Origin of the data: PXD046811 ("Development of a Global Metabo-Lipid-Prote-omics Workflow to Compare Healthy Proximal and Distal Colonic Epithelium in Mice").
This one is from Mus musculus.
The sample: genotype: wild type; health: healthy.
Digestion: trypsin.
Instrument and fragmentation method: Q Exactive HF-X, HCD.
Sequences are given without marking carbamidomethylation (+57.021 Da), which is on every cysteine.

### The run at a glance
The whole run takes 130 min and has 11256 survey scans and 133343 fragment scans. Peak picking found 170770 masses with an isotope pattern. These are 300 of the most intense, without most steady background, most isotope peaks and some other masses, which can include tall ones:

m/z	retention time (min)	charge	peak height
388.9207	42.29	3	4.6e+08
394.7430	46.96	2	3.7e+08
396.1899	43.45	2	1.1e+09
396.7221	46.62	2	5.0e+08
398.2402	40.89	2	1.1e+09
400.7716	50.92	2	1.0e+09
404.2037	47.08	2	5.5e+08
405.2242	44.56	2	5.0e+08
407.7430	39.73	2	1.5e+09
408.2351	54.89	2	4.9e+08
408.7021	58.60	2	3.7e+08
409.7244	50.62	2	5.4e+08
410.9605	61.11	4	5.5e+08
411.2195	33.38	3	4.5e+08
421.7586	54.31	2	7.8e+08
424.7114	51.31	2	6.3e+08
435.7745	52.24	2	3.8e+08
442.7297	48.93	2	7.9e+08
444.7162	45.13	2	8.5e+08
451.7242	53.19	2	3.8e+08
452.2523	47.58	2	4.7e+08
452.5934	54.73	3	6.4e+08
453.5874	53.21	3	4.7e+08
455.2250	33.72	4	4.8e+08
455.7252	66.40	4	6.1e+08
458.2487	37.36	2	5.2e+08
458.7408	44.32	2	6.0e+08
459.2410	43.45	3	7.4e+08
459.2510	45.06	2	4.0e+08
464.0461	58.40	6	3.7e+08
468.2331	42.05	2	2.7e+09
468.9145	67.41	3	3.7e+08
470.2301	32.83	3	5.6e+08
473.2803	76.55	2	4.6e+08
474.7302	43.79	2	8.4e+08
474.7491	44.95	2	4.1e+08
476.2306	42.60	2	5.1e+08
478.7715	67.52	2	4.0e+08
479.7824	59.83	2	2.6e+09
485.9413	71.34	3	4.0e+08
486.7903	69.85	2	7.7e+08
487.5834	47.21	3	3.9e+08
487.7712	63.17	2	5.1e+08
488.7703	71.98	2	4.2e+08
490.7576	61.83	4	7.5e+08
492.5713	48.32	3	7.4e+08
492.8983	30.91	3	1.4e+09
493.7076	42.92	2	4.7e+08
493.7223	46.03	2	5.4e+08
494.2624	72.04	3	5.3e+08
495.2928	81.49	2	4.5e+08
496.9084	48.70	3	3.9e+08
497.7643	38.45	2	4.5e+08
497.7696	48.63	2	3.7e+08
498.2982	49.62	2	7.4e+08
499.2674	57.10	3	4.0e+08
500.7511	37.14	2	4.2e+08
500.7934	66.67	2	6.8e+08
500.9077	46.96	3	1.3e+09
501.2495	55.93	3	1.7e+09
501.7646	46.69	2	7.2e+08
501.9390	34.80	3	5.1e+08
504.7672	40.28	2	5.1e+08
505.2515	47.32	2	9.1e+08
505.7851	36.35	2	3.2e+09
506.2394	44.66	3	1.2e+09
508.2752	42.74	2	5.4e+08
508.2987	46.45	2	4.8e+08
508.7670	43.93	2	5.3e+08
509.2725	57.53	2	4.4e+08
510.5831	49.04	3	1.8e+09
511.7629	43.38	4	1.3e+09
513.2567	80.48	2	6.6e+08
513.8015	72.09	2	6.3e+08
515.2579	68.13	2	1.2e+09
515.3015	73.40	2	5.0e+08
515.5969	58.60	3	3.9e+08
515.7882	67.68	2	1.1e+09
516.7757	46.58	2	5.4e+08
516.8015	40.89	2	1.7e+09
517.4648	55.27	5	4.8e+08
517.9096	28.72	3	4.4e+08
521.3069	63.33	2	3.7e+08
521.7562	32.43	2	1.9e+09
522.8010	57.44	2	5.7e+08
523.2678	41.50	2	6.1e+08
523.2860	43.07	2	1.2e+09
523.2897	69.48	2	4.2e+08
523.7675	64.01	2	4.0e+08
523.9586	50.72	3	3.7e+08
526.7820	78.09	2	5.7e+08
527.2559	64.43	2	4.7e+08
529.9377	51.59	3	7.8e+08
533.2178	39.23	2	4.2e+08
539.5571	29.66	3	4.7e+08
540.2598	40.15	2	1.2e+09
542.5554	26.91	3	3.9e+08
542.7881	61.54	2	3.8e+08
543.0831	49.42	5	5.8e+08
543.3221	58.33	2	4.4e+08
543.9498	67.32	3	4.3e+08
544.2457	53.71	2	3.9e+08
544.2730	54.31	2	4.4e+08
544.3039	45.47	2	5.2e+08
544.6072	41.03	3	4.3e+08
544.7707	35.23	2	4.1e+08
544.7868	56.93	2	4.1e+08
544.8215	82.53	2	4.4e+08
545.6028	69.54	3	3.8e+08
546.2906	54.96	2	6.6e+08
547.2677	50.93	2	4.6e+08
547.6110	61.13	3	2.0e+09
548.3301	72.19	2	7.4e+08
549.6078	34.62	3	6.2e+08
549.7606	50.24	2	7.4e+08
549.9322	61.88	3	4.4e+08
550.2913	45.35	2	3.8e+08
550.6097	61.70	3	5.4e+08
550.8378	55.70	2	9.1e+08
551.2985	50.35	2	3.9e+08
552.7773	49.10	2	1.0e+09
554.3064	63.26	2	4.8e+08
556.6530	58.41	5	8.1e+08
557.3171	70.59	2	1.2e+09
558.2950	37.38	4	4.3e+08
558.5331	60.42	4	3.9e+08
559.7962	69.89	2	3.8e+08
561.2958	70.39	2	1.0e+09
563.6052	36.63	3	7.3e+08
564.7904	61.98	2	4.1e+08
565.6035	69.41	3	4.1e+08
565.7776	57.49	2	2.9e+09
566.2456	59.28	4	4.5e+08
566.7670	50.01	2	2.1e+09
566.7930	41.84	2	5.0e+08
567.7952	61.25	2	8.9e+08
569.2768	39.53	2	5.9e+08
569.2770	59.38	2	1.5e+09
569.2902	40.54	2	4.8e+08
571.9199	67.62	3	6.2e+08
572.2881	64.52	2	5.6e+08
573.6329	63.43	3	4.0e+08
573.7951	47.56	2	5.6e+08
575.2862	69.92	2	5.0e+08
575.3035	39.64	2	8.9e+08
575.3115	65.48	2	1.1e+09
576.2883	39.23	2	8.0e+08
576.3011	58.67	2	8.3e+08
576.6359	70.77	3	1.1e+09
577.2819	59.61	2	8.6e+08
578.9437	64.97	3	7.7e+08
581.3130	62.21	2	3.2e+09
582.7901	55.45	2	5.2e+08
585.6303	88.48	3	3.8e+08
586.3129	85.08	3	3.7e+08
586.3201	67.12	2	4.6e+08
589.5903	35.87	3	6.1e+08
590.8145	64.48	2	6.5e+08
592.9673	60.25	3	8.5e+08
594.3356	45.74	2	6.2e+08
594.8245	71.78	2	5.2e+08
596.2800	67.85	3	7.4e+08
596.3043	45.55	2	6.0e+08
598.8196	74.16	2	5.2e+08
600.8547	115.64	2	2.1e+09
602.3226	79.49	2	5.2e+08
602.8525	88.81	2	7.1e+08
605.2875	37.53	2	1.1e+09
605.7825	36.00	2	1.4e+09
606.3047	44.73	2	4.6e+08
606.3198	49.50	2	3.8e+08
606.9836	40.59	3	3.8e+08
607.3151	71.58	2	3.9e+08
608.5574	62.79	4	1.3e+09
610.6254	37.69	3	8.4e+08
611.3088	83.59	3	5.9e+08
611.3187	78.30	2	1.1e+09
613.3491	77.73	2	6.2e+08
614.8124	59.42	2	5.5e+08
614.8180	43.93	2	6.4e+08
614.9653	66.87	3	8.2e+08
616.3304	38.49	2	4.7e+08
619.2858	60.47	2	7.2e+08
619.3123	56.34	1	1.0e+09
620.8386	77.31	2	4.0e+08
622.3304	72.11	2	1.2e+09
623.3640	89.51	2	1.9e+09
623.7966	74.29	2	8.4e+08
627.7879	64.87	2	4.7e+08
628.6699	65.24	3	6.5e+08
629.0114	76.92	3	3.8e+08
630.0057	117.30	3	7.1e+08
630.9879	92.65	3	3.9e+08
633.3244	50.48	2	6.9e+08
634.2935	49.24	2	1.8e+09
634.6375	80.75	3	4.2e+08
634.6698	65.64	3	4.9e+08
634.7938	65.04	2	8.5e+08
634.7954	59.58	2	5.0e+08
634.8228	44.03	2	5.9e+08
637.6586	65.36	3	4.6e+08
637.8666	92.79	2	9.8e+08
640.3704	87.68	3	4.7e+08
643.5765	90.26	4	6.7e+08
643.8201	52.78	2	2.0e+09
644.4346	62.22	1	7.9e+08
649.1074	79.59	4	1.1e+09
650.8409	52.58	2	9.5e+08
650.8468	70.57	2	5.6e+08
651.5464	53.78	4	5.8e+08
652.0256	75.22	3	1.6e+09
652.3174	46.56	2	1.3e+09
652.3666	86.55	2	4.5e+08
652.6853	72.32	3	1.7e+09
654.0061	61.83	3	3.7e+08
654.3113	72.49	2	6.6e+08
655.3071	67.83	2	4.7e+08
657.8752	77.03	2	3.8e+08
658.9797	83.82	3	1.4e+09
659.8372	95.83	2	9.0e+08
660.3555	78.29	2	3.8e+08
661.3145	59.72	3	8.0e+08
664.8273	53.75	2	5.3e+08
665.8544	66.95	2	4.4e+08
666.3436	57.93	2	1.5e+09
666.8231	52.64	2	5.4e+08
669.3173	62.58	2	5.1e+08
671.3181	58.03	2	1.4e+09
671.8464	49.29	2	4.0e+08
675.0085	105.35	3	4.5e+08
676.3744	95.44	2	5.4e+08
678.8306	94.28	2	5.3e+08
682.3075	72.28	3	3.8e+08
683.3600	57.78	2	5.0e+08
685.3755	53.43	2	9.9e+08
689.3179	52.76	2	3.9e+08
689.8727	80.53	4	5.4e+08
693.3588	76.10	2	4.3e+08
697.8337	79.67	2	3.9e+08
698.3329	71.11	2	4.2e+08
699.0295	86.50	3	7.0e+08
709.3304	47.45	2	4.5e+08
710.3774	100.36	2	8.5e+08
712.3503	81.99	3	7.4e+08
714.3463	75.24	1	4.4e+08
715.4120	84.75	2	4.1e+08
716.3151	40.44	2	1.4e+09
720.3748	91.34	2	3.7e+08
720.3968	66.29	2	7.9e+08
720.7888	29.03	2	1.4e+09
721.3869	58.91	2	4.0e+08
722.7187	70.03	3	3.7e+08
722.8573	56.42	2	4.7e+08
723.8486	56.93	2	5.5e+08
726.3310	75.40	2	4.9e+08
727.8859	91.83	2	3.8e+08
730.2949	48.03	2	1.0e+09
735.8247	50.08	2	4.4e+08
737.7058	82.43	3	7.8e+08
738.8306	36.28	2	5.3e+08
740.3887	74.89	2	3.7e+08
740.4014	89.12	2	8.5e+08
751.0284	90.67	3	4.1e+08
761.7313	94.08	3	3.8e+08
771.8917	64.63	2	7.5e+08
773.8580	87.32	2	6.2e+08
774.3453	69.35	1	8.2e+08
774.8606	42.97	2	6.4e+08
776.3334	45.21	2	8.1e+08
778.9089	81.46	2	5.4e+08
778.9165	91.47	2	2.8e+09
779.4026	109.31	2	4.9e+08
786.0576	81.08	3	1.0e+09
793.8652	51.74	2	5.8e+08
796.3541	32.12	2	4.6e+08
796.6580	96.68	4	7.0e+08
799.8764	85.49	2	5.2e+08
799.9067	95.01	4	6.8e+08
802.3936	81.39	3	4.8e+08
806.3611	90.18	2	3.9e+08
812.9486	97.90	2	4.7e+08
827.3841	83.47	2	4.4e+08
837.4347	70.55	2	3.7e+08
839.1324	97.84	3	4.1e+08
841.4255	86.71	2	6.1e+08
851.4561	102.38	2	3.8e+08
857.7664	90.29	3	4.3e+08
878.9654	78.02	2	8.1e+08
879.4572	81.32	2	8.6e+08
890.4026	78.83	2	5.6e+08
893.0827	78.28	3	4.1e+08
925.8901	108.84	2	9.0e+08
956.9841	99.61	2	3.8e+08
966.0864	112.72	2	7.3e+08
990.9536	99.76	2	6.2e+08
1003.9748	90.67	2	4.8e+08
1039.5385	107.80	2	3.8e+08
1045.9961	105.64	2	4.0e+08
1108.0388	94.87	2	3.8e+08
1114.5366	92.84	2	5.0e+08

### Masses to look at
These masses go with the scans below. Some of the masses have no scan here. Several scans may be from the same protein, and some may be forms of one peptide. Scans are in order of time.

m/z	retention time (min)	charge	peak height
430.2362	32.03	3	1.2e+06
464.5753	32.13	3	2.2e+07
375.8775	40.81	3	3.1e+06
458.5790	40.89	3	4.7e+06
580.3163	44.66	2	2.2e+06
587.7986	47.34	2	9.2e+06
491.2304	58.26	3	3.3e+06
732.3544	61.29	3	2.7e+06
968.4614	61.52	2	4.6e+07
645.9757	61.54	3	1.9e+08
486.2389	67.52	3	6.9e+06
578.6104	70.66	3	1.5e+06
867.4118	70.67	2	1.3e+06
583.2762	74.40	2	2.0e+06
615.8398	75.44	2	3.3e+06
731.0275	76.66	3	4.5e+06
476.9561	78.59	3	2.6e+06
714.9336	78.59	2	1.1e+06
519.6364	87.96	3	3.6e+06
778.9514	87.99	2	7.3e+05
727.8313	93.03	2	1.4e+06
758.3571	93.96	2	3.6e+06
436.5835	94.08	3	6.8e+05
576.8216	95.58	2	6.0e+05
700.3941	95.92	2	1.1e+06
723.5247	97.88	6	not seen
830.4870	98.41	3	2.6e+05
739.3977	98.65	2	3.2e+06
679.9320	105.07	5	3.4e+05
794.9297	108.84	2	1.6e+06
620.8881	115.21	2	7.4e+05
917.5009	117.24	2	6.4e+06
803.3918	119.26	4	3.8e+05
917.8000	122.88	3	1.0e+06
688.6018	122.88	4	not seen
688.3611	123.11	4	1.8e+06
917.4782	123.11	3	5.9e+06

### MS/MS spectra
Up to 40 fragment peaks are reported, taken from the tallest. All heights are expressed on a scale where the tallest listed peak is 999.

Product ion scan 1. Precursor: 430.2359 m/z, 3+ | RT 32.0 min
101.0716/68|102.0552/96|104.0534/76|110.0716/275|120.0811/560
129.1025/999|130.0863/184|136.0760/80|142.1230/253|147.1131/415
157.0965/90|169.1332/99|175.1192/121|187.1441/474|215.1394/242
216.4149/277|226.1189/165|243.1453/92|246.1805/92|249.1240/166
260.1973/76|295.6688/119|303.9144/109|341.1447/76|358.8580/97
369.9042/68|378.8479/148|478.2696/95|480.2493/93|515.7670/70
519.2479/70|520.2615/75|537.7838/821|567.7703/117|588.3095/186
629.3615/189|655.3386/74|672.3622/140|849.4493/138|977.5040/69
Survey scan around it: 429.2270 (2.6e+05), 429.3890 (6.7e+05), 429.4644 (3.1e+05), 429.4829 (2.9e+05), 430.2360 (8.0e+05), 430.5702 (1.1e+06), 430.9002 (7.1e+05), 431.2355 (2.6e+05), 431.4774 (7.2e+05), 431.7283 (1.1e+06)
Plausible peptides: {"ITPQDKQTMVK": 0.99}
Assigned peaks:
129.1025 → y1-H2O
537.7838 → y9²⁺
187.1441 → a2
147.1131 → y1
215.1394 → b2
588.3095 → y10²⁺
130.0863 → y1-NH3
849.4493 → y7
358.8580 → y9³⁺
478.2696 → y4
480.2493 → y8-H2O²⁺
246.1805 → y2
104.0534 → immonium M
341.1447 → internal-PQD
977.5040 → y8
101.0716 → immonium Q

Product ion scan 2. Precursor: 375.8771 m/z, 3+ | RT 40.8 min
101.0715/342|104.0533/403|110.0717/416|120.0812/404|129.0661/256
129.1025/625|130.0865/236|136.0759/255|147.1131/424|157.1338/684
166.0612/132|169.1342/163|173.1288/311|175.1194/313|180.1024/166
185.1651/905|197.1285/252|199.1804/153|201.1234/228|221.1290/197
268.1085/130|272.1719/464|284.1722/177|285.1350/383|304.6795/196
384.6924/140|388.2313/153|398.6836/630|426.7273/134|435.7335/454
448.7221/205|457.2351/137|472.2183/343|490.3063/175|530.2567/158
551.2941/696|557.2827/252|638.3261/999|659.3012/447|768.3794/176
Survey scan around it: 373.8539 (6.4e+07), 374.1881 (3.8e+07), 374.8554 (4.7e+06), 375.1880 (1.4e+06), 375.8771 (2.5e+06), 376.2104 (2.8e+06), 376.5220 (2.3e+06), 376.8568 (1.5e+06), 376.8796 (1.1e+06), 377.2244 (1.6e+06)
Plausible peptides: {"(+43.01)-VIGAGKSWHK": 0.35}
Assigned peaks:
129.1025 → y1-H2O
435.7335 → y8²⁺
147.1131 → y1
110.0717 → immonium H
557.2827 → y4
130.0865 → y1-NH3
284.1722 → y2
426.7273 → y8-H2O²⁺

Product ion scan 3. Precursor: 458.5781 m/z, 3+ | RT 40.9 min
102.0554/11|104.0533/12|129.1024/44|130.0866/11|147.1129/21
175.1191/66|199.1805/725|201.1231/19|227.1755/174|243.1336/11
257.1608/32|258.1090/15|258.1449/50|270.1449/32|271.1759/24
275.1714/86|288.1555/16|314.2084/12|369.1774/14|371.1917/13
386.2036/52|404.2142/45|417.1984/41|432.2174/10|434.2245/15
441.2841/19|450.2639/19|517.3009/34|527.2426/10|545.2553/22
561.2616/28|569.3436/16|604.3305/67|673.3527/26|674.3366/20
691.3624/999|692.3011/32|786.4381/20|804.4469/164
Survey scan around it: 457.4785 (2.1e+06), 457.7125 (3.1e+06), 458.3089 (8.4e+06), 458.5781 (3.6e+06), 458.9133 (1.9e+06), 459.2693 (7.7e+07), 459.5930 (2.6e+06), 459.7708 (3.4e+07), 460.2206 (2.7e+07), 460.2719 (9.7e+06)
Plausible peptides: {"AKQAAVLMEQER": 0.90}
Assigned peaks:
175.1191 → y1
692.3011 → y5
561.2616 → y4
569.3436 → b6
104.0533 → immonium M
102.0554 → immonium E
432.2174 → y3
Further peaks fit a co-eluting peptide: IISSIEQK (2+), giving y1 147.1129, b2 227.1755, y2 275.1714, b3 314.2084, y3 404.2142, y4 517.3009, y5 604.3305, y6 691.3624, y7 804.4469

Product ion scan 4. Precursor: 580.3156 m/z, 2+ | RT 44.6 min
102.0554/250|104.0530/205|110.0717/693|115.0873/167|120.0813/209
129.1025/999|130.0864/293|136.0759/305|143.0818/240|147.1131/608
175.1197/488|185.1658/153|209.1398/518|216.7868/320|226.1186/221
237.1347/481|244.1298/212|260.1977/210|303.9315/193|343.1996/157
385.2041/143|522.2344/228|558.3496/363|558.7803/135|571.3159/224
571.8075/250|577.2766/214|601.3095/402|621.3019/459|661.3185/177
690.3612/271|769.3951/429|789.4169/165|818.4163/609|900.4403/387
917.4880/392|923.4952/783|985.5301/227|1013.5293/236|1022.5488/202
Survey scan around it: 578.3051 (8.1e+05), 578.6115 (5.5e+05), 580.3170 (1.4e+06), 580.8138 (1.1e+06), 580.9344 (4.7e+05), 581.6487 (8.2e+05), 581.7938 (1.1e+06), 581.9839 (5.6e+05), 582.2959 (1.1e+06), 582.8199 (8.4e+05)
Plausible peptides: {"RQQLNEMLK": 0.90}
Assigned peaks:
129.1025 → y1-H2O
147.1131 → y1
769.3951 → b6
900.4403 → b7
130.0864 → y1-NH3
102.0554 → immonium E
571.8075 → precursor-NH3²⁺
1013.5293 → b8
985.5301 → y8-H2O
571.3159 → precursor-H2O²⁺
260.1977 → y2
104.0530 → immonium M
385.2041 → b6²⁺

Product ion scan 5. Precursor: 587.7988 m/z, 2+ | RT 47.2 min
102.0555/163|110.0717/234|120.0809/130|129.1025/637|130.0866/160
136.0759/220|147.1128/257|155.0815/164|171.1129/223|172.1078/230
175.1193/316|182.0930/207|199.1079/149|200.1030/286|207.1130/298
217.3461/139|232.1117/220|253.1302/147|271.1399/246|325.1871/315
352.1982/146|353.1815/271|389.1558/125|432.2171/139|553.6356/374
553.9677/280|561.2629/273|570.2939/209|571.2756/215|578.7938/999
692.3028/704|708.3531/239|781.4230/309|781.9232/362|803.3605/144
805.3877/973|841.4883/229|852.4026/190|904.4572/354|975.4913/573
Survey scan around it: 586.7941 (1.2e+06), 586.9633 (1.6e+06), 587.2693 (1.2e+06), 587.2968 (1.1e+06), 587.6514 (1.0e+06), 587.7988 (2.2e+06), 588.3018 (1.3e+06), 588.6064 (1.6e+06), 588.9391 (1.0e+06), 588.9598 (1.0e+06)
Compared with scan 3, this peptide measures about 199.13 Da lighter. The peaks in common include that scan's y1, y3, y4 and y5.
Plausible peptides: {"QAAVLMEQER": 0.99}
Assigned peaks:
578.7938 → precursor-H2O²⁺
805.3877 → y6
692.3028 → y5
975.4913 → y8
904.4572 → y7
175.1193 → y1
200.1030 → b2
561.2629 → y4
353.1815 → b4-NH3
271.1399 → b3
172.1078 → a2
171.1129 → internal-AV
182.0930 → b2-H2O
102.0555 → immonium E
253.1302 → b3-H2O
352.1982 → b4-H2O
432.2171 → y3

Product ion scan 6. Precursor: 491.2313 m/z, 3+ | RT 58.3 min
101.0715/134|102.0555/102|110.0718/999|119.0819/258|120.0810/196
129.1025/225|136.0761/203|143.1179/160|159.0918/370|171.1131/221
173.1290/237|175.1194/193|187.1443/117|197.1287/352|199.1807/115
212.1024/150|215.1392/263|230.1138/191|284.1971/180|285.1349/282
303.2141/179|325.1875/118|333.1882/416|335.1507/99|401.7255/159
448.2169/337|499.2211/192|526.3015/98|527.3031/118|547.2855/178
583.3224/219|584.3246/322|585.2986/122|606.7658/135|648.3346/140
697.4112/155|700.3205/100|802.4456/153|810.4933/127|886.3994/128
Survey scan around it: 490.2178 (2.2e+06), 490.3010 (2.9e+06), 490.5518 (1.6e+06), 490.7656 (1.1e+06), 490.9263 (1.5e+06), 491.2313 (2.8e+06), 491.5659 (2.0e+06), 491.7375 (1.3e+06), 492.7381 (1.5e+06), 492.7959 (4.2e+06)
Plausible peptides: {"ELNTQWDHICR": 0.99}
Assigned peaks:
110.0718 → immonium H
159.0918 → immonium W
448.2169 → y10³⁺
215.1392 → a2
175.1194 → y1
499.2211 → y7-NH3²⁺
606.7658 → y9-NH3²⁺
101.0715 → immonium Q
886.3994 → y6
585.2986 → y4
102.0555 → a1
700.3205 → y5
335.1507 → y2

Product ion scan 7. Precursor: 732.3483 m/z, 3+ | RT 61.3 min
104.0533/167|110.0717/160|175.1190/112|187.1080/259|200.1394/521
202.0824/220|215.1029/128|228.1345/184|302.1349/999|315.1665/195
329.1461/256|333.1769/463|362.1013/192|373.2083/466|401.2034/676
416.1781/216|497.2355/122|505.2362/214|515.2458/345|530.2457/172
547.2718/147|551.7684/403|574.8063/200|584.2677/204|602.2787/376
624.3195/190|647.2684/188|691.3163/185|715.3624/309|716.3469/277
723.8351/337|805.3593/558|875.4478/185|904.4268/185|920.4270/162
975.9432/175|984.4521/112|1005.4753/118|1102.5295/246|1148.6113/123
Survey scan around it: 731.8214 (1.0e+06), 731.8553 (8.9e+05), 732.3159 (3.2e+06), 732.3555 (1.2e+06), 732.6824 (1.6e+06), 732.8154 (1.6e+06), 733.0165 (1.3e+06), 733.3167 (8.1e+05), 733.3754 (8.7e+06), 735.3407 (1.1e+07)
Plausible peptides: {"NIQTSGFKDQNEMMSSLHK": 0.60}
Assigned peaks:
200.1394 → a2
551.7684 → b10-NH3²⁺
1102.5295 → b10-NH3
584.2677 → b6-NH3
228.1345 → b2
975.9432 → y17-NH3²⁺
104.0533 → immonium M
920.4270 → y16²⁺
110.0717 → immonium H
984.4521 → y17²⁺
Further peaks fit a co-eluting peptide: MDDPTVNWSNER (2+), giving y1 175.1190, b3 362.1013, y4 505.2362, y5 691.3163, y6 805.3593, y7 904.4268, y8 1005.4753

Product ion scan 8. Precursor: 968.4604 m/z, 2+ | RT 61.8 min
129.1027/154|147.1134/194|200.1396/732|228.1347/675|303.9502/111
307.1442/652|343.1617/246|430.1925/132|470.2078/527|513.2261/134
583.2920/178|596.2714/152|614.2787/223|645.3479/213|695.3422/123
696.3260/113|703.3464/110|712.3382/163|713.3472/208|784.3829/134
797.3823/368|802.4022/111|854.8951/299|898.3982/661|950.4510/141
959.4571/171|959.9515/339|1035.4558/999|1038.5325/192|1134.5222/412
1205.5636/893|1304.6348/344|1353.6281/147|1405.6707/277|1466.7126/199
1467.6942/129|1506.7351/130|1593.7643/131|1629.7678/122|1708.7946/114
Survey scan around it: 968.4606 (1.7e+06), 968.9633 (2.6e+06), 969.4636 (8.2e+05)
Plausible peptides: {"NLDSTTVAVHGEEIYCK": 0.99}
Assigned peaks:
1035.4558 → y8
1205.5636 → y10
200.1396 → a2
228.1347 → b2
898.3982 → y7
307.1442 → y2
470.2078 → y3
1134.5222 → y9
797.3823 → y14²⁺
1304.6348 → y11
959.9515 → precursor-NH3²⁺
854.8951 → y15²⁺
1405.6707 → y12
343.1617 → b3
614.2787 → b6-H2O
713.3472 → b7-H2O
1466.7126 → b14
147.1134 → y1
1038.5325 → b10
583.2920 → y4
959.4571 → precursor-H2O²⁺
712.3382 → y5
129.1027 → y1-H2O
1353.6281 → b13
784.3829 → b8-H2O
513.2261 → b5-H2O
430.1925 → b4
1593.7643 → y14
1506.7351 → y13
1629.7678 → b15
1708.7946 → y15
802.4022 → b8
703.3464 → y12²⁺

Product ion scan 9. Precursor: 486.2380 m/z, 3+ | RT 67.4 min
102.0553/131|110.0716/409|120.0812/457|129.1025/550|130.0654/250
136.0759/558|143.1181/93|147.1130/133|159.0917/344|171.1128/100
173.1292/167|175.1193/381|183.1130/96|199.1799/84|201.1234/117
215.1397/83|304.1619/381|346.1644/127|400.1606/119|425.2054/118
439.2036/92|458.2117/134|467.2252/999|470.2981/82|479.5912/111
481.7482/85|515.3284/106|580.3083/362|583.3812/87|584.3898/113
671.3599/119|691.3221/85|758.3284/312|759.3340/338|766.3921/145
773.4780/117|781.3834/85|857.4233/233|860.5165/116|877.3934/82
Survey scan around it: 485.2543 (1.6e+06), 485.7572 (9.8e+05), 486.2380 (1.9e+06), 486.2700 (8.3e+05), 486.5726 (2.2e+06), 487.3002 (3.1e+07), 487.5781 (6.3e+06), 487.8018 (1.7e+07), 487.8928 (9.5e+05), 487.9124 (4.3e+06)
Plausible peptides: {"YKHFDWLYER": 0.98}
Assigned peaks:
467.2252 → y3
136.0759 → immonium Y
120.0812 → immonium F
110.0716 → immonium H
304.1619 → y2
175.1193 → y1
580.3083 → y4
159.0917 → immonium W
766.3921 → y5
102.0553 → immonium E
346.1644 → b5²⁺
400.1606 → internal-HFD
439.2036 → b6²⁺
691.3221 → b5
877.3934 → b6

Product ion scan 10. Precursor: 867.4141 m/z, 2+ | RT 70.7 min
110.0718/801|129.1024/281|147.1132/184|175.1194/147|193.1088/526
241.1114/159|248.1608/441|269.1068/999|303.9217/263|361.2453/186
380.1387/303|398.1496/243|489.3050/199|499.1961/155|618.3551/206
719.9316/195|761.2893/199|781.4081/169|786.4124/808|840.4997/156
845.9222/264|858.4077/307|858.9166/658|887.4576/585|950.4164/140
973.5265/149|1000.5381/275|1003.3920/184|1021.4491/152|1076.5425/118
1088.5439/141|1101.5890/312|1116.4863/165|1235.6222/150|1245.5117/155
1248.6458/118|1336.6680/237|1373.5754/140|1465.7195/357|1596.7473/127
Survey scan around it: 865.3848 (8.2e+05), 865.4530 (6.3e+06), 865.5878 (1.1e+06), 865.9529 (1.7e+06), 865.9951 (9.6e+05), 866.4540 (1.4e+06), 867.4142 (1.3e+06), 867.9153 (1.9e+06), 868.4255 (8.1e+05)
Plausible peptides: {"HMETFDQNIEQITK": 0.99}
Assigned peaks:
269.1068 → b2
110.0718 → immonium H
248.1608 → y2
1465.7195 → y12
858.4077 → precursor-H2O²⁺
380.1387 → b3-H2O
129.1024 → y1-H2O
398.1496 → b3
1336.6680 → y11
618.3551 → y5
761.2893 → b6
489.3050 → y4
361.2453 → y3
1003.3920 → b8
147.1132 → y1
1116.4863 → b9
241.1114 → a2
1245.5117 → b10
499.1961 → b4
1235.6222 → y10
973.5265 → y8
1088.5439 → y9
1373.5754 → b11
1596.7473 → y13

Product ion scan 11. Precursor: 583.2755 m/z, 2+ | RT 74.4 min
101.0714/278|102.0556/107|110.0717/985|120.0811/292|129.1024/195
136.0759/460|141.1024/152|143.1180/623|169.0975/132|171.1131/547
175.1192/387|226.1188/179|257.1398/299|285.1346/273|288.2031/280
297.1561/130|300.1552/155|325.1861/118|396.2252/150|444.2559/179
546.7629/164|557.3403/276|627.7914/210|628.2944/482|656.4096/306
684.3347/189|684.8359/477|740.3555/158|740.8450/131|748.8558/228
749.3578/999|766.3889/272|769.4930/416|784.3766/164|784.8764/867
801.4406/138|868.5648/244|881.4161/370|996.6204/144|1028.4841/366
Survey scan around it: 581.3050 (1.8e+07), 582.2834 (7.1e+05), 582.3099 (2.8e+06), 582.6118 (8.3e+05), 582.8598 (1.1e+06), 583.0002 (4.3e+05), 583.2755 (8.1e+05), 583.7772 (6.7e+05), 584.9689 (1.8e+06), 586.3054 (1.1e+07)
Plausible peptides: {"HFDWLYER": 0.99}
Assigned peaks:
749.3578 → y5-NH3
110.0717 → immonium H
136.0759 → immonium Y
175.1192 → y1
881.4161 → y6
1028.4841 → y7
257.1398 → a2
120.0811 → immonium F
285.1346 → b2
766.3889 → y5
102.0556 → immonium E
Further peaks fit a co-eluting peptide: APQVLVLAPTR (2+), giving b2 169.0975, b3 297.1561, b4 396.2252, y4 444.2559, y5 557.3403, y6 656.4096, y7 769.4930, y8 868.5648, y9 996.6204

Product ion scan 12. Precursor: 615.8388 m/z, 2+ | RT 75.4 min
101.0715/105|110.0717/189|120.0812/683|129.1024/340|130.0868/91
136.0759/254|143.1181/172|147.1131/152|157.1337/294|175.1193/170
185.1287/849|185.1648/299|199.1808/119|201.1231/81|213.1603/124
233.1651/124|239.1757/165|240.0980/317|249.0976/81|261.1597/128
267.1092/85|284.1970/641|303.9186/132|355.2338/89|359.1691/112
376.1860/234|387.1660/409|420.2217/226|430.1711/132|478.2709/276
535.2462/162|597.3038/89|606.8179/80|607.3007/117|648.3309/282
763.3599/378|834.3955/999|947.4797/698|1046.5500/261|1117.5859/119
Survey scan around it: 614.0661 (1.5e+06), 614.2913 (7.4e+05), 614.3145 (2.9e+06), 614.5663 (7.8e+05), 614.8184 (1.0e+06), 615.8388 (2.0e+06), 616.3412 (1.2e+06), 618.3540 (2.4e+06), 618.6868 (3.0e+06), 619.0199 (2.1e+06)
Plausible peptides: {"IAVIADLDTGSR": 0.99}
Assigned peaks:
834.3955 → y8
185.1287 → b2
947.4797 → y9
284.1970 → b3
763.3599 → y7
185.1648 → internal-VI-CO
157.1337 → a2
648.3309 → y6
1046.5500 → y10
420.2217 → y4
175.1193 → y1
535.2462 → y5
213.1603 → internal-VI
1117.5859 → y11
355.2338 → internal-AVIA

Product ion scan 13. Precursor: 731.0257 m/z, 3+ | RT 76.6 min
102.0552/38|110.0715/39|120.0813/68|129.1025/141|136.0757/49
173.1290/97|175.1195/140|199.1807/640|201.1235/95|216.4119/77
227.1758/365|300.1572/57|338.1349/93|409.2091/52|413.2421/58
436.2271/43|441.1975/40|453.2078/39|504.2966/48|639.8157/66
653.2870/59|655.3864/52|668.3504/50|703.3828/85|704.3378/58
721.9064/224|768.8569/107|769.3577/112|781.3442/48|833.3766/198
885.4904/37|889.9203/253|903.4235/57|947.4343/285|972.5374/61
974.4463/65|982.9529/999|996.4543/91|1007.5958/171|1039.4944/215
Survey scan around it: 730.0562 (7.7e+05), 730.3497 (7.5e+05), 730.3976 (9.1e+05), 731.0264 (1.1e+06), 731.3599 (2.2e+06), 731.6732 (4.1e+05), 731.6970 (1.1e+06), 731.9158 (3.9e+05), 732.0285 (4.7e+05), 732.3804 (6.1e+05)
Plausible peptides: {"ILADLEEENRNLQAEYDR": 0.99}
Assigned peaks:
982.9529 → y16²⁺
199.1807 → a2
227.1758 → b2
947.4343 → y15²⁺
889.9203 → y14²⁺
1039.4944 → y17²⁺
833.3766 → y13²⁺
175.1195 → y1
769.3577 → y12²⁺ 13C
768.8569 → y12²⁺
639.8157 → y10²⁺
974.4463 → y16-NH3²⁺
653.2870 → y5
413.2421 → b4
704.3378 → y11²⁺
300.1572 → internal-LAD
136.0757 → immonium Y
781.3442 → y6
453.2078 → y3
102.0552 → immonium E

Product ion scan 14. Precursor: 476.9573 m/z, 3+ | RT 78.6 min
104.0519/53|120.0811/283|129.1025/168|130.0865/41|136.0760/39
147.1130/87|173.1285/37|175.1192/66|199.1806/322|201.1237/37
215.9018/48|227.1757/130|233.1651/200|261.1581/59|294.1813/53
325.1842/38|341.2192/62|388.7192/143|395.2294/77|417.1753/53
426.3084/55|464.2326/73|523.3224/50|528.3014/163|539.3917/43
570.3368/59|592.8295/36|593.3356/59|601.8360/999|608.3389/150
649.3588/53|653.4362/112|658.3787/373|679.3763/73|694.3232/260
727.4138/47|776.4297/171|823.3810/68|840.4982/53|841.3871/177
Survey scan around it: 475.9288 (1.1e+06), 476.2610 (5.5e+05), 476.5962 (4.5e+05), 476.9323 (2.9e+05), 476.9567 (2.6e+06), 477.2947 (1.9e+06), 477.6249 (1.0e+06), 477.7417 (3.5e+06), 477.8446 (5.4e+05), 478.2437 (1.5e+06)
Plausible peptides: {"LKALINPANVTFK": 0.99}
Assigned peaks:
120.0811 → immonium F
776.4297 → y7
129.1025 → y1-H2O
608.3389 → y5
388.7192 → y7²⁺
653.4362 → b6
147.1130 → y1
395.2294 → y3
679.3763 → y6
341.2192 → internal-LIN
426.3084 → b4
294.1813 → y2
539.3917 → b5
130.0865 → y1-NH3
325.1842 → internal-INP

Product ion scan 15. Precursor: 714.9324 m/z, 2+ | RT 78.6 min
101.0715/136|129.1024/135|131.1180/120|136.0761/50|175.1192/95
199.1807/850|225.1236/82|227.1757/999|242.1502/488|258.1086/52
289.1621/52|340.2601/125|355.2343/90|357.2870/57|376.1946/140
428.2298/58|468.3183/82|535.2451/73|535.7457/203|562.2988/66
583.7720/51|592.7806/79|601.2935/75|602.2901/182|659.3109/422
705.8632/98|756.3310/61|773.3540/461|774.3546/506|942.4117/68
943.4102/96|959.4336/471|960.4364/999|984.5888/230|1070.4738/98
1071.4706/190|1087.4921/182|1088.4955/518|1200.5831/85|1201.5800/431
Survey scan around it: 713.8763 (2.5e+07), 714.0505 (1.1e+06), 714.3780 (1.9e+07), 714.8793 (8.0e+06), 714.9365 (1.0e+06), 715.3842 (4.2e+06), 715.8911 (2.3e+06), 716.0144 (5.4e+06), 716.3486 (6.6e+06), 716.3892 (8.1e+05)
Plausible peptides: {"LKALINPANVTFK": 0.60, "YKLAALPVAGRNR": 0.05}
Another sequence also explains some of the peaks.
Assigned peaks under the best match:
129.1024 → y1-H2O
Further peaks fit a co-eluting peptide: LIIQWNGPESNR (2+), giving y1 175.1192, b2 227.1757, y2 289.1621, b3 340.2601, y3 376.1946, b4 468.3183, y5 602.2901, y6 659.3109, y7 773.3540, y8 959.4336, y9 1087.4921, y10 1200.5831

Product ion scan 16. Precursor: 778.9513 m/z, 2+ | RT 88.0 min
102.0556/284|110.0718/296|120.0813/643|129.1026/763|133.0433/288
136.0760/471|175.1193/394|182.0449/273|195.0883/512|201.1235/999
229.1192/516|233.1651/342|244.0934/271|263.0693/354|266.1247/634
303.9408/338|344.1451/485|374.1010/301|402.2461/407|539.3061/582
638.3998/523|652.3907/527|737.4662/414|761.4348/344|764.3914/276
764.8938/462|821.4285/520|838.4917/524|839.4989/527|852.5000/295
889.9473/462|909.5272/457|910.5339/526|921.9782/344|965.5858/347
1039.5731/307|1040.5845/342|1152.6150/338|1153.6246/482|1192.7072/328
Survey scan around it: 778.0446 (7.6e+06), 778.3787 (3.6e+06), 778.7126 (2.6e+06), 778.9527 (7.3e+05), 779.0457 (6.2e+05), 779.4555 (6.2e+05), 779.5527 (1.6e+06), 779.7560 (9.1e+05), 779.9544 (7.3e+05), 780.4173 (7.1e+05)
Plausible peptides: {"GHAVNLLDVPVPVAR": 0.99}
Assigned peaks:
266.1247 → b3
638.3998 → y6
195.0883 → b2
737.4662 → y7
175.1193 → y1
965.5858 → y9
1192.7072 → y11
110.0718 → immonium H
852.5000 → y8

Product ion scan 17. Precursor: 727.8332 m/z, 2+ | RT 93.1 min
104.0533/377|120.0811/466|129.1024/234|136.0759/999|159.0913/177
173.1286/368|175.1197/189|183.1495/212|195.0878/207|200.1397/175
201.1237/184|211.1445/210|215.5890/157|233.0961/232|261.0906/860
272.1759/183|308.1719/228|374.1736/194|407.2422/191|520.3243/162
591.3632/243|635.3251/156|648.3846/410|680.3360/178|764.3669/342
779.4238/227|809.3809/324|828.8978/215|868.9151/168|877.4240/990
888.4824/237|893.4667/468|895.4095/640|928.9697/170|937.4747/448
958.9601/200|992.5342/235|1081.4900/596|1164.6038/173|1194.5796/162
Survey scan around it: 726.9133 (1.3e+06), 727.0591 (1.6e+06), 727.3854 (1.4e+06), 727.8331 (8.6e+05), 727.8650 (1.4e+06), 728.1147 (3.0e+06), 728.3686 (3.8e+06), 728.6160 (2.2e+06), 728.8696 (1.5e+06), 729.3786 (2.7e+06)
Plausible peptides: {"MEIWMENFAQR": 0.99}
Assigned peaks:
261.0906 → b2
895.4095 → y7
1081.4900 → y8
120.0811 → immonium F
104.0533 → immonium M
764.3669 → y6
233.0961 → a2
374.1736 → b3
175.1197 → y1
159.0913 → immonium W
1194.5796 → y9
635.3251 → y5

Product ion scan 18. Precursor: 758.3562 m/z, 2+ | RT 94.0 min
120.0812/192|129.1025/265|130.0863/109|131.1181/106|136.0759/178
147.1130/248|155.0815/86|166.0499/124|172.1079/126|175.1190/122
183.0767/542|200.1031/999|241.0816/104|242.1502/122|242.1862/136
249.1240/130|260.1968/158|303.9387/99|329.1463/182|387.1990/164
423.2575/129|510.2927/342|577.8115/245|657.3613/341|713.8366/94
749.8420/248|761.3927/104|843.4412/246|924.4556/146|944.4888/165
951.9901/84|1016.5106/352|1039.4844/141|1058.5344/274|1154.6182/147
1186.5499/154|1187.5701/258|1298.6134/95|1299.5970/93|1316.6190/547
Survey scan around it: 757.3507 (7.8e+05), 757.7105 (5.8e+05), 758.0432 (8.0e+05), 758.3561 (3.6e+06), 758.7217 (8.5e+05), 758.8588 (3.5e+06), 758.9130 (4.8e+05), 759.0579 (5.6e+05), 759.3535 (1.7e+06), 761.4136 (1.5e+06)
Plausible peptides: {"AQEENTWFSYLK": 0.90}
Assigned peaks:
200.1031 → b2
1316.6190 → y10
183.0767 → b2-NH3
510.2927 → y4
657.3613 → y5
1058.5344 → y8
129.1025 → y1-H2O
1187.5701 → y9
749.8420 → precursor-NH3²⁺
147.1130 → y1
843.4412 → y6
120.0812 → immonium F
329.1463 → b3
136.0759 → immonium Y
944.4888 → y7
260.1968 → y2
242.1862 → y2-H2O
423.2575 → y3
172.1079 → a2
130.0863 → y1-NH3
1298.6134 → y10-H2O
713.8366 → y11-H2O²⁺
1299.5970 → y10-NH3
Further peaks fit a co-eluting peptide: QAMFDYFQVPDR (2+), giving y1 175.1190, y3 387.1990, y6 761.3927, y7 924.4556, y8 1039.4844, y9 1186.5499

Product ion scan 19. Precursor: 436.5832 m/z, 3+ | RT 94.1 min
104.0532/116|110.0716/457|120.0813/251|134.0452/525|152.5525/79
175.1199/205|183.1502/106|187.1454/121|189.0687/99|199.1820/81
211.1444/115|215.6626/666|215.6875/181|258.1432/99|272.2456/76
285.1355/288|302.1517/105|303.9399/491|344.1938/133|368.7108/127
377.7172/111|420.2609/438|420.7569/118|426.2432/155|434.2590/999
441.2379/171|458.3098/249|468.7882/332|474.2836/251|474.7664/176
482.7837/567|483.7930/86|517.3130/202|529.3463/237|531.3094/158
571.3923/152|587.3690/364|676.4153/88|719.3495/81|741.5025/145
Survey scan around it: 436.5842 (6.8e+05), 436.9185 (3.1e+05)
Plausible peptides: {"HFIDKLLPPID": 0.95}
Assigned peaks:
434.2590 → b7²⁺
482.7837 → b8²⁺
134.0452 → y1
110.0716 → immonium H
285.1355 → b2
120.0813 → immonium F
441.2379 → y4
531.3094 → b9²⁺
368.7108 → b6-H2O²⁺
377.7172 → b6²⁺
Further peaks fit a co-eluting peptide: MGLLAVLR (2+), giving y1 175.1199, b2 189.0687, b3 302.1517, y4 458.3098, y5 571.3923, y7 741.5025

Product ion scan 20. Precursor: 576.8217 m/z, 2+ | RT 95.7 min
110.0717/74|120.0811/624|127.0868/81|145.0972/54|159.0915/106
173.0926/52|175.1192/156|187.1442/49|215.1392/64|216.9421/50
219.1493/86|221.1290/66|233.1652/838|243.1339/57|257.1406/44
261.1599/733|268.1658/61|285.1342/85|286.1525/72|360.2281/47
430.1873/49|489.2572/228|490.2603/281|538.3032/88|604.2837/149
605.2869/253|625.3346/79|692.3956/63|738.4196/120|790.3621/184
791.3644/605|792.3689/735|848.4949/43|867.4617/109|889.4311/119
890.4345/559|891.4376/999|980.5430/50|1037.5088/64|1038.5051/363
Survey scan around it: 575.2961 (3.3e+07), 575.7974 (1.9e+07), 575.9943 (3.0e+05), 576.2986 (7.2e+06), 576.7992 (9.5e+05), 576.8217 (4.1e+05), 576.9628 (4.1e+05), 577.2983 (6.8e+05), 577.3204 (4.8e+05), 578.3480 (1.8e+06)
Plausible peptides: {"ATLEISPFFK": 0.90}
Assigned peaks:
120.0811 → immonium F
738.4196 → y6
867.4617 → y7
538.3032 → y4
625.3346 → y5
268.1658 → b3-H2O
145.0972 → a2
173.0926 → b2
980.5430 → y8
Further peaks fit a co-eluting peptide: IFVWDWQR (2+), giving y1 175.1192, b2 261.1599, b3 360.2281, y3 489.2572, y4 604.2837, y5 790.3621, y6 889.4311

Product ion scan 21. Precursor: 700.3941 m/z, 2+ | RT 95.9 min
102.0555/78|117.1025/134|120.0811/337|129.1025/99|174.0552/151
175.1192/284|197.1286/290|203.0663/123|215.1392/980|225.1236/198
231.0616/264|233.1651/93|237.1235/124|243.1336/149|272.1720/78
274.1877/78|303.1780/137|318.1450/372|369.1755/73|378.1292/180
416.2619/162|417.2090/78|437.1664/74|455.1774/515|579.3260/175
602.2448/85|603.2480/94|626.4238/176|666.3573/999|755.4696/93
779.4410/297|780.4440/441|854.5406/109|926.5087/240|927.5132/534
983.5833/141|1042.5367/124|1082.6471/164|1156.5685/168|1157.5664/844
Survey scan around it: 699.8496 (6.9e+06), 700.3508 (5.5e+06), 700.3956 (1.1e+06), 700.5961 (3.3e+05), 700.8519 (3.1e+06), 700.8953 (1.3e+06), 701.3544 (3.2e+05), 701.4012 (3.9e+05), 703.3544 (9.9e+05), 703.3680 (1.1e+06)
Plausible peptides: {"VW(+31.99)VEVEPVGLLK": 0.40}
Assigned peaks:
318.1450 → b2
626.4238 → y6
1082.6471 → y10
983.5833 → y9
854.5406 → y8
129.1025 → y1-H2O
755.4696 → y7
102.0555 → immonium E
417.2090 → b3

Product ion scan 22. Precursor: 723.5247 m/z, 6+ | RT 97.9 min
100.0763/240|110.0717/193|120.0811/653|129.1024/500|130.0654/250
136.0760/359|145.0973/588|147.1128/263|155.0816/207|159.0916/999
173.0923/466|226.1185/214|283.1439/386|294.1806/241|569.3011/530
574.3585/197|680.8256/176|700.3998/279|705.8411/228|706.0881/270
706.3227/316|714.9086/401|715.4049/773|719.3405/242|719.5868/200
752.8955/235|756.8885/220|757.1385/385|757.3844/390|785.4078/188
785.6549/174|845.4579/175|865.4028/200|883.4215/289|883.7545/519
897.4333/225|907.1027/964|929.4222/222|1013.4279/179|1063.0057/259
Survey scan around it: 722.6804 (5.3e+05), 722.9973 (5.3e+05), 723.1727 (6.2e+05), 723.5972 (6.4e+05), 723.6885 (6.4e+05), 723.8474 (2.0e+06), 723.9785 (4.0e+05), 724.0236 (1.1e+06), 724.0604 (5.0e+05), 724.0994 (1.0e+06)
Plausible peptides: {"EQVHEDQFWLSFEGRPMEDKELLGEYGLKPQCTVIK": 0.60}
Assigned peaks:
159.0916 → immonium W
120.0811 → immonium F
129.1024 → y1-H2O
136.0760 → immonium Y
706.3227 → b17³⁺
147.1128 → y1
110.0717 → immonium H
1013.4279 → b8
845.4579 → y7

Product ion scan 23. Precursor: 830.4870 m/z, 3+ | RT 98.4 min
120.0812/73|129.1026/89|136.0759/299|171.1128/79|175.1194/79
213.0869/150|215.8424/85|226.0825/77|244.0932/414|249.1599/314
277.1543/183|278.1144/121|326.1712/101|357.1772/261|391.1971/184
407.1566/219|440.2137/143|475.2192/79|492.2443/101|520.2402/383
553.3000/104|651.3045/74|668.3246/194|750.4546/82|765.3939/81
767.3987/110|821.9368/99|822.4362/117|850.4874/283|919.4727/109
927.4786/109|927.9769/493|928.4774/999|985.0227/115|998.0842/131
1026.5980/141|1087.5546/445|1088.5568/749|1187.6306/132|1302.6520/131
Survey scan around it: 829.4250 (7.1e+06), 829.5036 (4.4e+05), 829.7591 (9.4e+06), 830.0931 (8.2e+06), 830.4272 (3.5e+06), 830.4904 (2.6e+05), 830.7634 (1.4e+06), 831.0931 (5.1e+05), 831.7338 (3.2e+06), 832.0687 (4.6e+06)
Plausible peptides: {"VAAPVGPVVPTPTVLPMGAPVPR(+14.02)PR": 0.30}
Assigned peaks:
850.4874 → y16²⁺
1026.5980 → y20²⁺
998.0842 → y19²⁺
175.1194 → y1
171.1128 → b2

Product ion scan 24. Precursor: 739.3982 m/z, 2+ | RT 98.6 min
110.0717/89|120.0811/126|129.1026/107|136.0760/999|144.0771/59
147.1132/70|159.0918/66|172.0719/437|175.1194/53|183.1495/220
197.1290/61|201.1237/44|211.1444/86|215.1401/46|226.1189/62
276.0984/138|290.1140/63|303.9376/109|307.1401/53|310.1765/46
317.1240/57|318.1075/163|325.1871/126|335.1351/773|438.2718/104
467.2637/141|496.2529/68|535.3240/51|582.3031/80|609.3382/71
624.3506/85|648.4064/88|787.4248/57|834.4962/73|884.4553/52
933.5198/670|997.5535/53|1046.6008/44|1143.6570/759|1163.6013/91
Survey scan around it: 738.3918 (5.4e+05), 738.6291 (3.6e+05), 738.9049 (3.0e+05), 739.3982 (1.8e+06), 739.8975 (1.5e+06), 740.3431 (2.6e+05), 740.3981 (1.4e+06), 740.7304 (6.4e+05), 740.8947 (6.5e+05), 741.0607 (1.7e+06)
Plausible peptides: {"NGYPIPQVLWYK": 0.99}
Assigned peaks:
136.0760 → immonium Y
335.1351 → b3
1143.6570 → y9
933.5198 → y7
172.0719 → b2
183.1495 → internal-PI-CO
318.1075 → b3-NH3
467.2637 → y7²⁺
325.1871 → internal-PQV
129.1026 → y1-H2O
438.2718 → internal-IPQV
648.4064 → internal-PIPQVL
211.1444 → internal-PI
624.3506 → internal-PQVLW
609.3382 → y4
147.1132 → y1
496.2529 → y3
159.0918 → immonium W
226.1189 → internal-PQ
144.0771 → a2
317.1240 → b3-H2O
307.1401 → a3
535.3240 → internal-PIPQV
310.1765 → y2
1046.6008 → y8

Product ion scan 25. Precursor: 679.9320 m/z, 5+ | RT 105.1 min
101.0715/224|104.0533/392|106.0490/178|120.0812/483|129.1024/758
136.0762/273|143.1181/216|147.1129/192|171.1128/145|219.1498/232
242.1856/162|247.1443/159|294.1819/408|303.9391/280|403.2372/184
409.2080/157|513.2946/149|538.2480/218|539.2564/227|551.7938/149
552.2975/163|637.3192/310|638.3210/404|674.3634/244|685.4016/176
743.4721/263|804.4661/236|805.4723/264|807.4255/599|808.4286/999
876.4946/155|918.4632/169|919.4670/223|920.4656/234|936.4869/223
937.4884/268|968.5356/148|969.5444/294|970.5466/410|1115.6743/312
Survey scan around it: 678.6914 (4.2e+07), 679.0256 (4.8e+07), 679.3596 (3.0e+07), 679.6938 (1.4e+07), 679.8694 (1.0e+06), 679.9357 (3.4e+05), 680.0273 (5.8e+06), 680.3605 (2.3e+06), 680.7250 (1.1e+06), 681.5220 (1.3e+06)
Plausible peptides: no confident match
Part of the spectrum fits: LKLEAELGNMQGLVEDFK (3+), giving y1 147.1129, b2 242.1856, y2 294.1819, y3 409.2080, y4 538.2480, y5 637.3192, y7 807.4255, b9 968.5356

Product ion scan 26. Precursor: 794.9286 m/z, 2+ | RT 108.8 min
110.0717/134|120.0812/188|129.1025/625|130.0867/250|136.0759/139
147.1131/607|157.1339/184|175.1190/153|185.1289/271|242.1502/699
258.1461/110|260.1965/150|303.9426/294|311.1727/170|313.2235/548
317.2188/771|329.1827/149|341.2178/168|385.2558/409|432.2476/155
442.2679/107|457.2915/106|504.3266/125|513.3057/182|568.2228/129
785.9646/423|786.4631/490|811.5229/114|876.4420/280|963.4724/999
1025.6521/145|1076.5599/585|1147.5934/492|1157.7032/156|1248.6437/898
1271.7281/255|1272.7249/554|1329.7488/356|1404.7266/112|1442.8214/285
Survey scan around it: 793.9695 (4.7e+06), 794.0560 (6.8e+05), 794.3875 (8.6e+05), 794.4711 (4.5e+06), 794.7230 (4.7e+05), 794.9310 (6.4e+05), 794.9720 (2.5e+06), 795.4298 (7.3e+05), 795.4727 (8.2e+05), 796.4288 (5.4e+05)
Plausible peptides: {"LAGVTALSCW(+31.99)LPLR": 0.90}
Assigned peaks:
963.4724 → y7
1248.6437 → y10
242.1502 → b3
1076.5599 → y8
313.2235 → a4
1147.5934 → y9
385.2558 → y3
876.4420 → y6
185.1289 → b2
157.1339 → a2
513.3057 → b6
341.2178 → b4
175.1190 → y1
329.1827 → internal-AGVT
1404.7266 → y12
258.1461 → internal-GVT
442.2679 → b5

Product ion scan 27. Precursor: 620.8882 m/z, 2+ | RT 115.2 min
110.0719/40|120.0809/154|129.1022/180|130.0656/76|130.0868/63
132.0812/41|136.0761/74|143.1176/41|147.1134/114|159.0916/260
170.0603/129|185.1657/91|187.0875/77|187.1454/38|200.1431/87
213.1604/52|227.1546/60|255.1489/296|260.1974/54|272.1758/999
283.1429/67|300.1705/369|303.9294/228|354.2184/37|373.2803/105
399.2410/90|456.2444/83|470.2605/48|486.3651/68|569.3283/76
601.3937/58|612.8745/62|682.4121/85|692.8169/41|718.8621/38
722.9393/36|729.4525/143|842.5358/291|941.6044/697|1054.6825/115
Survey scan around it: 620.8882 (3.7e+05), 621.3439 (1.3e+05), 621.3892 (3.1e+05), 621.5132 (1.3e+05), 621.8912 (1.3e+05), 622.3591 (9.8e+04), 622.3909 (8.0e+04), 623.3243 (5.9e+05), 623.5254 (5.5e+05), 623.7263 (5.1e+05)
Plausible peptides: {"WIVLQDILLK": 0.99}
Assigned peaks:
272.1758 → a2
941.6044 → y8
300.1705 → b2
842.5358 → y7
159.0916 → immonium W
129.1022 → y1-H2O
729.4525 → y6
1054.6825 → y9
147.1134 → y1
373.2803 → y3
185.1657 → internal-IV-CO
399.2410 → b3
456.2444 → internal-VLQD
486.3651 → y4
130.0868 → y1-NH3
601.3937 → y5
260.1974 → y2
213.1604 → internal-IV
470.2605 → internal-LQDI

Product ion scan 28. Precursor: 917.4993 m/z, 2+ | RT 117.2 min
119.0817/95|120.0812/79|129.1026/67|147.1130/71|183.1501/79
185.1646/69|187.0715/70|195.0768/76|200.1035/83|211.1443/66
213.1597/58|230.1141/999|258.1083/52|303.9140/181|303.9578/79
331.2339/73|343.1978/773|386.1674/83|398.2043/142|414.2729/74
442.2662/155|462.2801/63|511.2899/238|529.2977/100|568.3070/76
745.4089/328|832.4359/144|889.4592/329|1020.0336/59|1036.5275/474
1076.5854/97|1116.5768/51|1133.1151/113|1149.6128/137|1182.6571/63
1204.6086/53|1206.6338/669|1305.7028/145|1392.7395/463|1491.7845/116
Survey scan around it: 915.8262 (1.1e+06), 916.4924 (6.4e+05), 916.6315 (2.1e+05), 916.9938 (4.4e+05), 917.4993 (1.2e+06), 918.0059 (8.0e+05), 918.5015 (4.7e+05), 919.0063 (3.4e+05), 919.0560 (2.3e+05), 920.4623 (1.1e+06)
Plausible peptides: {"TQLVSVGIFGSPWMALK": 0.99}
Assigned peaks:
230.1141 → b2
343.1978 → b3
1206.6338 → y11
1036.5275 → y9
1392.7395 → y13
889.4592 → y8
745.4089 → y6
511.2899 → b5-H2O
442.2662 → b4
1305.7028 → y12
832.4359 → y7
1149.6128 → y10
529.2977 → b5
120.0812 → immonium F
414.2729 → a4
331.2339 → y3
147.1130 → y1
185.1646 → internal-LV-CO
129.1026 → y1-H2O
213.1597 → internal-LV

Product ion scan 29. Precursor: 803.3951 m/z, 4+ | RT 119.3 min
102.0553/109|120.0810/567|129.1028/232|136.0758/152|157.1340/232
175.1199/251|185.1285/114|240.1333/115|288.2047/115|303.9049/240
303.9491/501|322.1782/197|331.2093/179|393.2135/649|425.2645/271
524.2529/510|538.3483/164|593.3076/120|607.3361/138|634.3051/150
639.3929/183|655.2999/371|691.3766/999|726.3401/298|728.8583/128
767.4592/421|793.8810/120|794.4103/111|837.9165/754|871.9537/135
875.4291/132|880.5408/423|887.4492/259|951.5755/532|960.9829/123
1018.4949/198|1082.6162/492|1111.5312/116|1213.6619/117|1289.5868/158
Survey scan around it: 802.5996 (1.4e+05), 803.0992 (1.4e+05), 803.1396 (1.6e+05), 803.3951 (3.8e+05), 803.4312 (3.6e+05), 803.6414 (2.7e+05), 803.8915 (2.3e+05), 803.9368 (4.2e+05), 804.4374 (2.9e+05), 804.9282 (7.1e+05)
Plausible peptides: {"EKGQGPMFLDADFVAFTNHFNHIFDGVR with an M+1 precursor": 0.90}
Assigned peaks:
837.9165 → y14²⁺
120.0810 → immonium F
887.4492 → y15²⁺
175.1199 → y1
1018.4949 → y17²⁺
331.2093 → y3
1289.5868 → b12
728.8583 → y12²⁺
960.9829 → y16²⁺
593.3076 → y5
793.8810 → y13-NH3²⁺
1111.5312 → y19²⁺
240.1333 → b2-H2O
102.0553 → a1

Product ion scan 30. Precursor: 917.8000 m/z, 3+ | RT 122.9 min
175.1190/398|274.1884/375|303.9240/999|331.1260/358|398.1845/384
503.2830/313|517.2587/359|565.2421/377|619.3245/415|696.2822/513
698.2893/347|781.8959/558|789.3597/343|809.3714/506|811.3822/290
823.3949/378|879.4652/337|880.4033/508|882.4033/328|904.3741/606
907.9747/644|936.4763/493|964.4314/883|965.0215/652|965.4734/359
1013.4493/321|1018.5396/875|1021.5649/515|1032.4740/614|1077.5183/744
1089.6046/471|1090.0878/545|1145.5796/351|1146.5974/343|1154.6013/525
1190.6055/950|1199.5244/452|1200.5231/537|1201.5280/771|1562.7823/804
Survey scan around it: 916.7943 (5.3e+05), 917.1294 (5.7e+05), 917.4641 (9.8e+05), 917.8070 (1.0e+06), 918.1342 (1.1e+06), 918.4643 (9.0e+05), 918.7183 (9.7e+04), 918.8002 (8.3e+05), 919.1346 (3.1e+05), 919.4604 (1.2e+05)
Plausible peptides: {"DNTIEHLLPLFLAQ(+0.98)LKDECPEVR": 0.75, "DNTIEHLLPLFLAQLKDECPEVR with an M+1 precursor": 0.05}
A deamidated peptide is hard to tell from a heavier isotope of the unmodified one.
Assigned peaks under the best match:
965.0215 → y16²⁺
1032.4740 → y8
904.3741 → y7
1090.0878 → y18²⁺
1154.6013 → y19²⁺
1021.5649 → y17²⁺
936.4763 → b8
175.1190 → y1
823.3949 → b7
274.1884 → y2
331.1260 → b3
1145.5796 → y9
789.3597 → y6
1146.5974 → b10
879.4652 → y22³⁺

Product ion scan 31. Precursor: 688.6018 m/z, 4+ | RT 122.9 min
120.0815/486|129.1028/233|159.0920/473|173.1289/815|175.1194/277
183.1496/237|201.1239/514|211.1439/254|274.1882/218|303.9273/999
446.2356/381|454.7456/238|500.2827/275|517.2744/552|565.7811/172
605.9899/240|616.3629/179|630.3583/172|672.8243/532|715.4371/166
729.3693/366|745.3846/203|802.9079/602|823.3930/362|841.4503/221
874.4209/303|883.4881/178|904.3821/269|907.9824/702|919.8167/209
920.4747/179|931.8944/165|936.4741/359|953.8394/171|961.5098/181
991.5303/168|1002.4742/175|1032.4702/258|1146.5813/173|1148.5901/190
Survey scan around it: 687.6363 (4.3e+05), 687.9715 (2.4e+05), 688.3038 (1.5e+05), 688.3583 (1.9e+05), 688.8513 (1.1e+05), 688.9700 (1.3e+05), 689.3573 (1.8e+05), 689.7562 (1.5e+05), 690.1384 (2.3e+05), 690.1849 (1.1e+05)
Plausible peptides: {"DNTIEHLLPLFLAQLKDECPEVR with an M+1 precursor": 0.80, "DN(+0.98)TIEHLLPLFLAQLKDECPEVR": 0.05}
Assigned peaks under the best match:
907.9824 → y15²⁺
802.9079 → y13²⁺
517.2744 → b9²⁺
672.8243 → y11²⁺
120.0815 → immonium F
729.3693 → y12²⁺
823.3930 → b7
936.4741 → b8
175.1194 → y1
500.2827 → y4
904.3821 → y7
1032.4702 → y8
211.1439 → internal-LP
183.1496 → internal-LP-CO
274.1882 → y2
616.3629 → b16³⁺

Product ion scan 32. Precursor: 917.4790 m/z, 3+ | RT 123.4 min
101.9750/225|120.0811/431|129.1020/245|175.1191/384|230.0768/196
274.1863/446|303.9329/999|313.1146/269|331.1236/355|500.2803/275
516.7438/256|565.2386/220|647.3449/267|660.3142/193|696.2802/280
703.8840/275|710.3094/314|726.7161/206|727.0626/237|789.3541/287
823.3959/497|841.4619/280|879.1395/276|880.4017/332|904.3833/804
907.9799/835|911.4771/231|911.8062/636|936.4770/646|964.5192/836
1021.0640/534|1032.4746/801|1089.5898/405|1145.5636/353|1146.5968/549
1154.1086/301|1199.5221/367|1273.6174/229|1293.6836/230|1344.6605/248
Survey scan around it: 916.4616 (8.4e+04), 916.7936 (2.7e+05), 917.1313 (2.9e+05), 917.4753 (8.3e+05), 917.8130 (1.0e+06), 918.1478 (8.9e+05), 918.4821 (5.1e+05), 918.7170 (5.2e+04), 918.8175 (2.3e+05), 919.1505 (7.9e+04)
Plausible peptides: {"DNTIEHLLPLFLAQLKDECPEVR": 0.99}
Assigned peaks:
964.5192 → y16²⁺
907.9799 → y15²⁺
904.3833 → y7
1032.4746 → y8
936.4770 → b8
911.8062 → precursor-NH3³⁺
1021.0640 → y17²⁺
823.3959 → b7
274.1863 → y2
120.0811 → immonium F
1089.5898 → y18²⁺
175.1191 → y1
331.1236 → b3
1145.5636 → y9
710.3094 → b6
1154.1086 → y19²⁺
789.3541 → y6
879.1395 → y22³⁺
703.8840 → b12²⁺
500.2803 → y4
313.1146 → b3-H2O
647.3449 → b11²⁺
516.7438 → y8²⁺
1344.6605 → y11
911.4771 → precursor-H2O³⁺
1293.6836 → b11
1273.6174 → y10
230.0768 → b2
660.3142 → y5

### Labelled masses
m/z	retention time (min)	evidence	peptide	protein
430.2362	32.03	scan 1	ITPQDKQTMVK	Snx9
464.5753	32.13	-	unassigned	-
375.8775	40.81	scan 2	(+43.01)-VIGAGKSWHK (only a guess)	Csrp1, if the peptide is right
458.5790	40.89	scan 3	AKQAAVLMEQER	Sf3b2
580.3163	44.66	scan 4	RQQLNEMLK	Dmd
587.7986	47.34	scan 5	QAAVLMEQER	Sf3b2
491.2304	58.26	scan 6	ELNTQWDHICR	Dmd
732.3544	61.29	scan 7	NIQTSGFKDQNEMMSSLHK (uncertain)	Dmd, if the peptide is right
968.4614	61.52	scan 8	NLDSTTVAVHGEEIYCK	Csrp1
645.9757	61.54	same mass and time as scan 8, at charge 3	NLDSTTVAVHGEEIYCK	Csrp1
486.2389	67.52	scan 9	YKHFDWLYER	Snx9
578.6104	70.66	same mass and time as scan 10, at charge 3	HMETFDQNIEQITK	Dmd
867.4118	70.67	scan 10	HMETFDQNIEQITK	Dmd
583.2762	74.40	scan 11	HFDWLYER	Snx9
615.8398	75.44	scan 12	IAVIADLDTGSR	Cant1
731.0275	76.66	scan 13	ILADLEEENRNLQAEYDR	Dmd
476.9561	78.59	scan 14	LKALINPANVTFK	Lypla1
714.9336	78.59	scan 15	LKALINPANVTFK (uncertain)	Lypla1, if the peptide is right
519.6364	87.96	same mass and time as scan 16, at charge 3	GHAVNLLDVPVPVAR	Dnm1l
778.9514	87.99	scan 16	GHAVNLLDVPVPVAR	Dnm1l
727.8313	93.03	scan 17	MEIWMENFAQR	Dmd
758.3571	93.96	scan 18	AQEENTWFSYLK	Cant1
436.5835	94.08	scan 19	HFIDKLLPPID	Lypla1
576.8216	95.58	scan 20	ATLEISPFFK	Itpkb
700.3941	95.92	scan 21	VW(+31.99)VEVEPVGLLK (only a guess)	Mcam, if the peptide is right
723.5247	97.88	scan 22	EQVHEDQFWLSFEGRPMEDKELLGEYGLKPQCTVIK (uncertain)	Isg15, if the peptide is right
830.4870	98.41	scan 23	VAAPVGPVVPTPTVLPMGAPVPR(+14.02)PR (only a guess)	Sf3b2, if the peptide is right
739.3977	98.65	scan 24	NGYPIPQVLWYK	Mcam
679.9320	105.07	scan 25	unassigned	-
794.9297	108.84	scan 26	LAGVTALSCW(+31.99)LPLR	Lypla1
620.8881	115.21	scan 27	WIVLQDILLK	Dmd
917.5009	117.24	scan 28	TQLVSVGIFGSPWMALK	Mcam
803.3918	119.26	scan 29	EKGQGPMFLDADFVAFTNHFNHIFDGVR with an M+1 precursor	Dmd
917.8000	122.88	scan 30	DNTIEHLLPLFLAQ(+0.98)LKDECPEVR (uncertain)	Ppp2r1a, if the peptide is right
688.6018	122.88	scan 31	DNTIEHLLPLFLAQLKDECPEVR with an M+1 precursor (modification uncertain)	Ppp2r1a
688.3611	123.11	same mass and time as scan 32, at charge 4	DNTIEHLLPLFLAQLKDECPEVR	Ppp2r1a
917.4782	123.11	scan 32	DNTIEHLLPLFLAQLKDECPEVR	Ppp2r1a

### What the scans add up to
- Scans 1, 9 and 11: 3 peptides of Sorting nexin-9 (Snx9, Q91VH2). These scans cover residues 287-296 and 529-539 of its 595 residues.
- Scans 3 and 5: 2 peptides of Splicing factor 3B subunit 2 (Sf3b2, Q3UJB0). These scans cover residues 164-175 of its 878 residues. Scan 23 may belong here too.
- Scans 4, 6, 10, 13, 17, 27 and 29: 7 peptides of Dystrophin (Dmd, P11531). These scans cover residues 553-562, 642-652, 901-928, 1135-1145, 1682-1695, 2565-2573 and 3502-3519 of its 3678 residues. Scan 7 may belong here too.
- Scans 12 and 18: 2 peptides of Soluble calcium-activated nucleotidase 1 (Cant1, Q8VCF1). These scans cover residues 109-132 of its 403 residues.
- Scans 14, 19 and 26: 3 peptides of Acyl-protein thioesterase 1 (Lypla1, P97823). These scans cover residues 136-149, 189-201 and 220-230 of its 230 residues. Scan 15 may belong here too.
- Scans 24 and 28: 2 peptides of Cell surface glycoprotein MUC18 (Mcam, Q8R2Y2). These scans cover residues 167-178 and 422-438 of its 648 residues. Scan 21 may belong here too.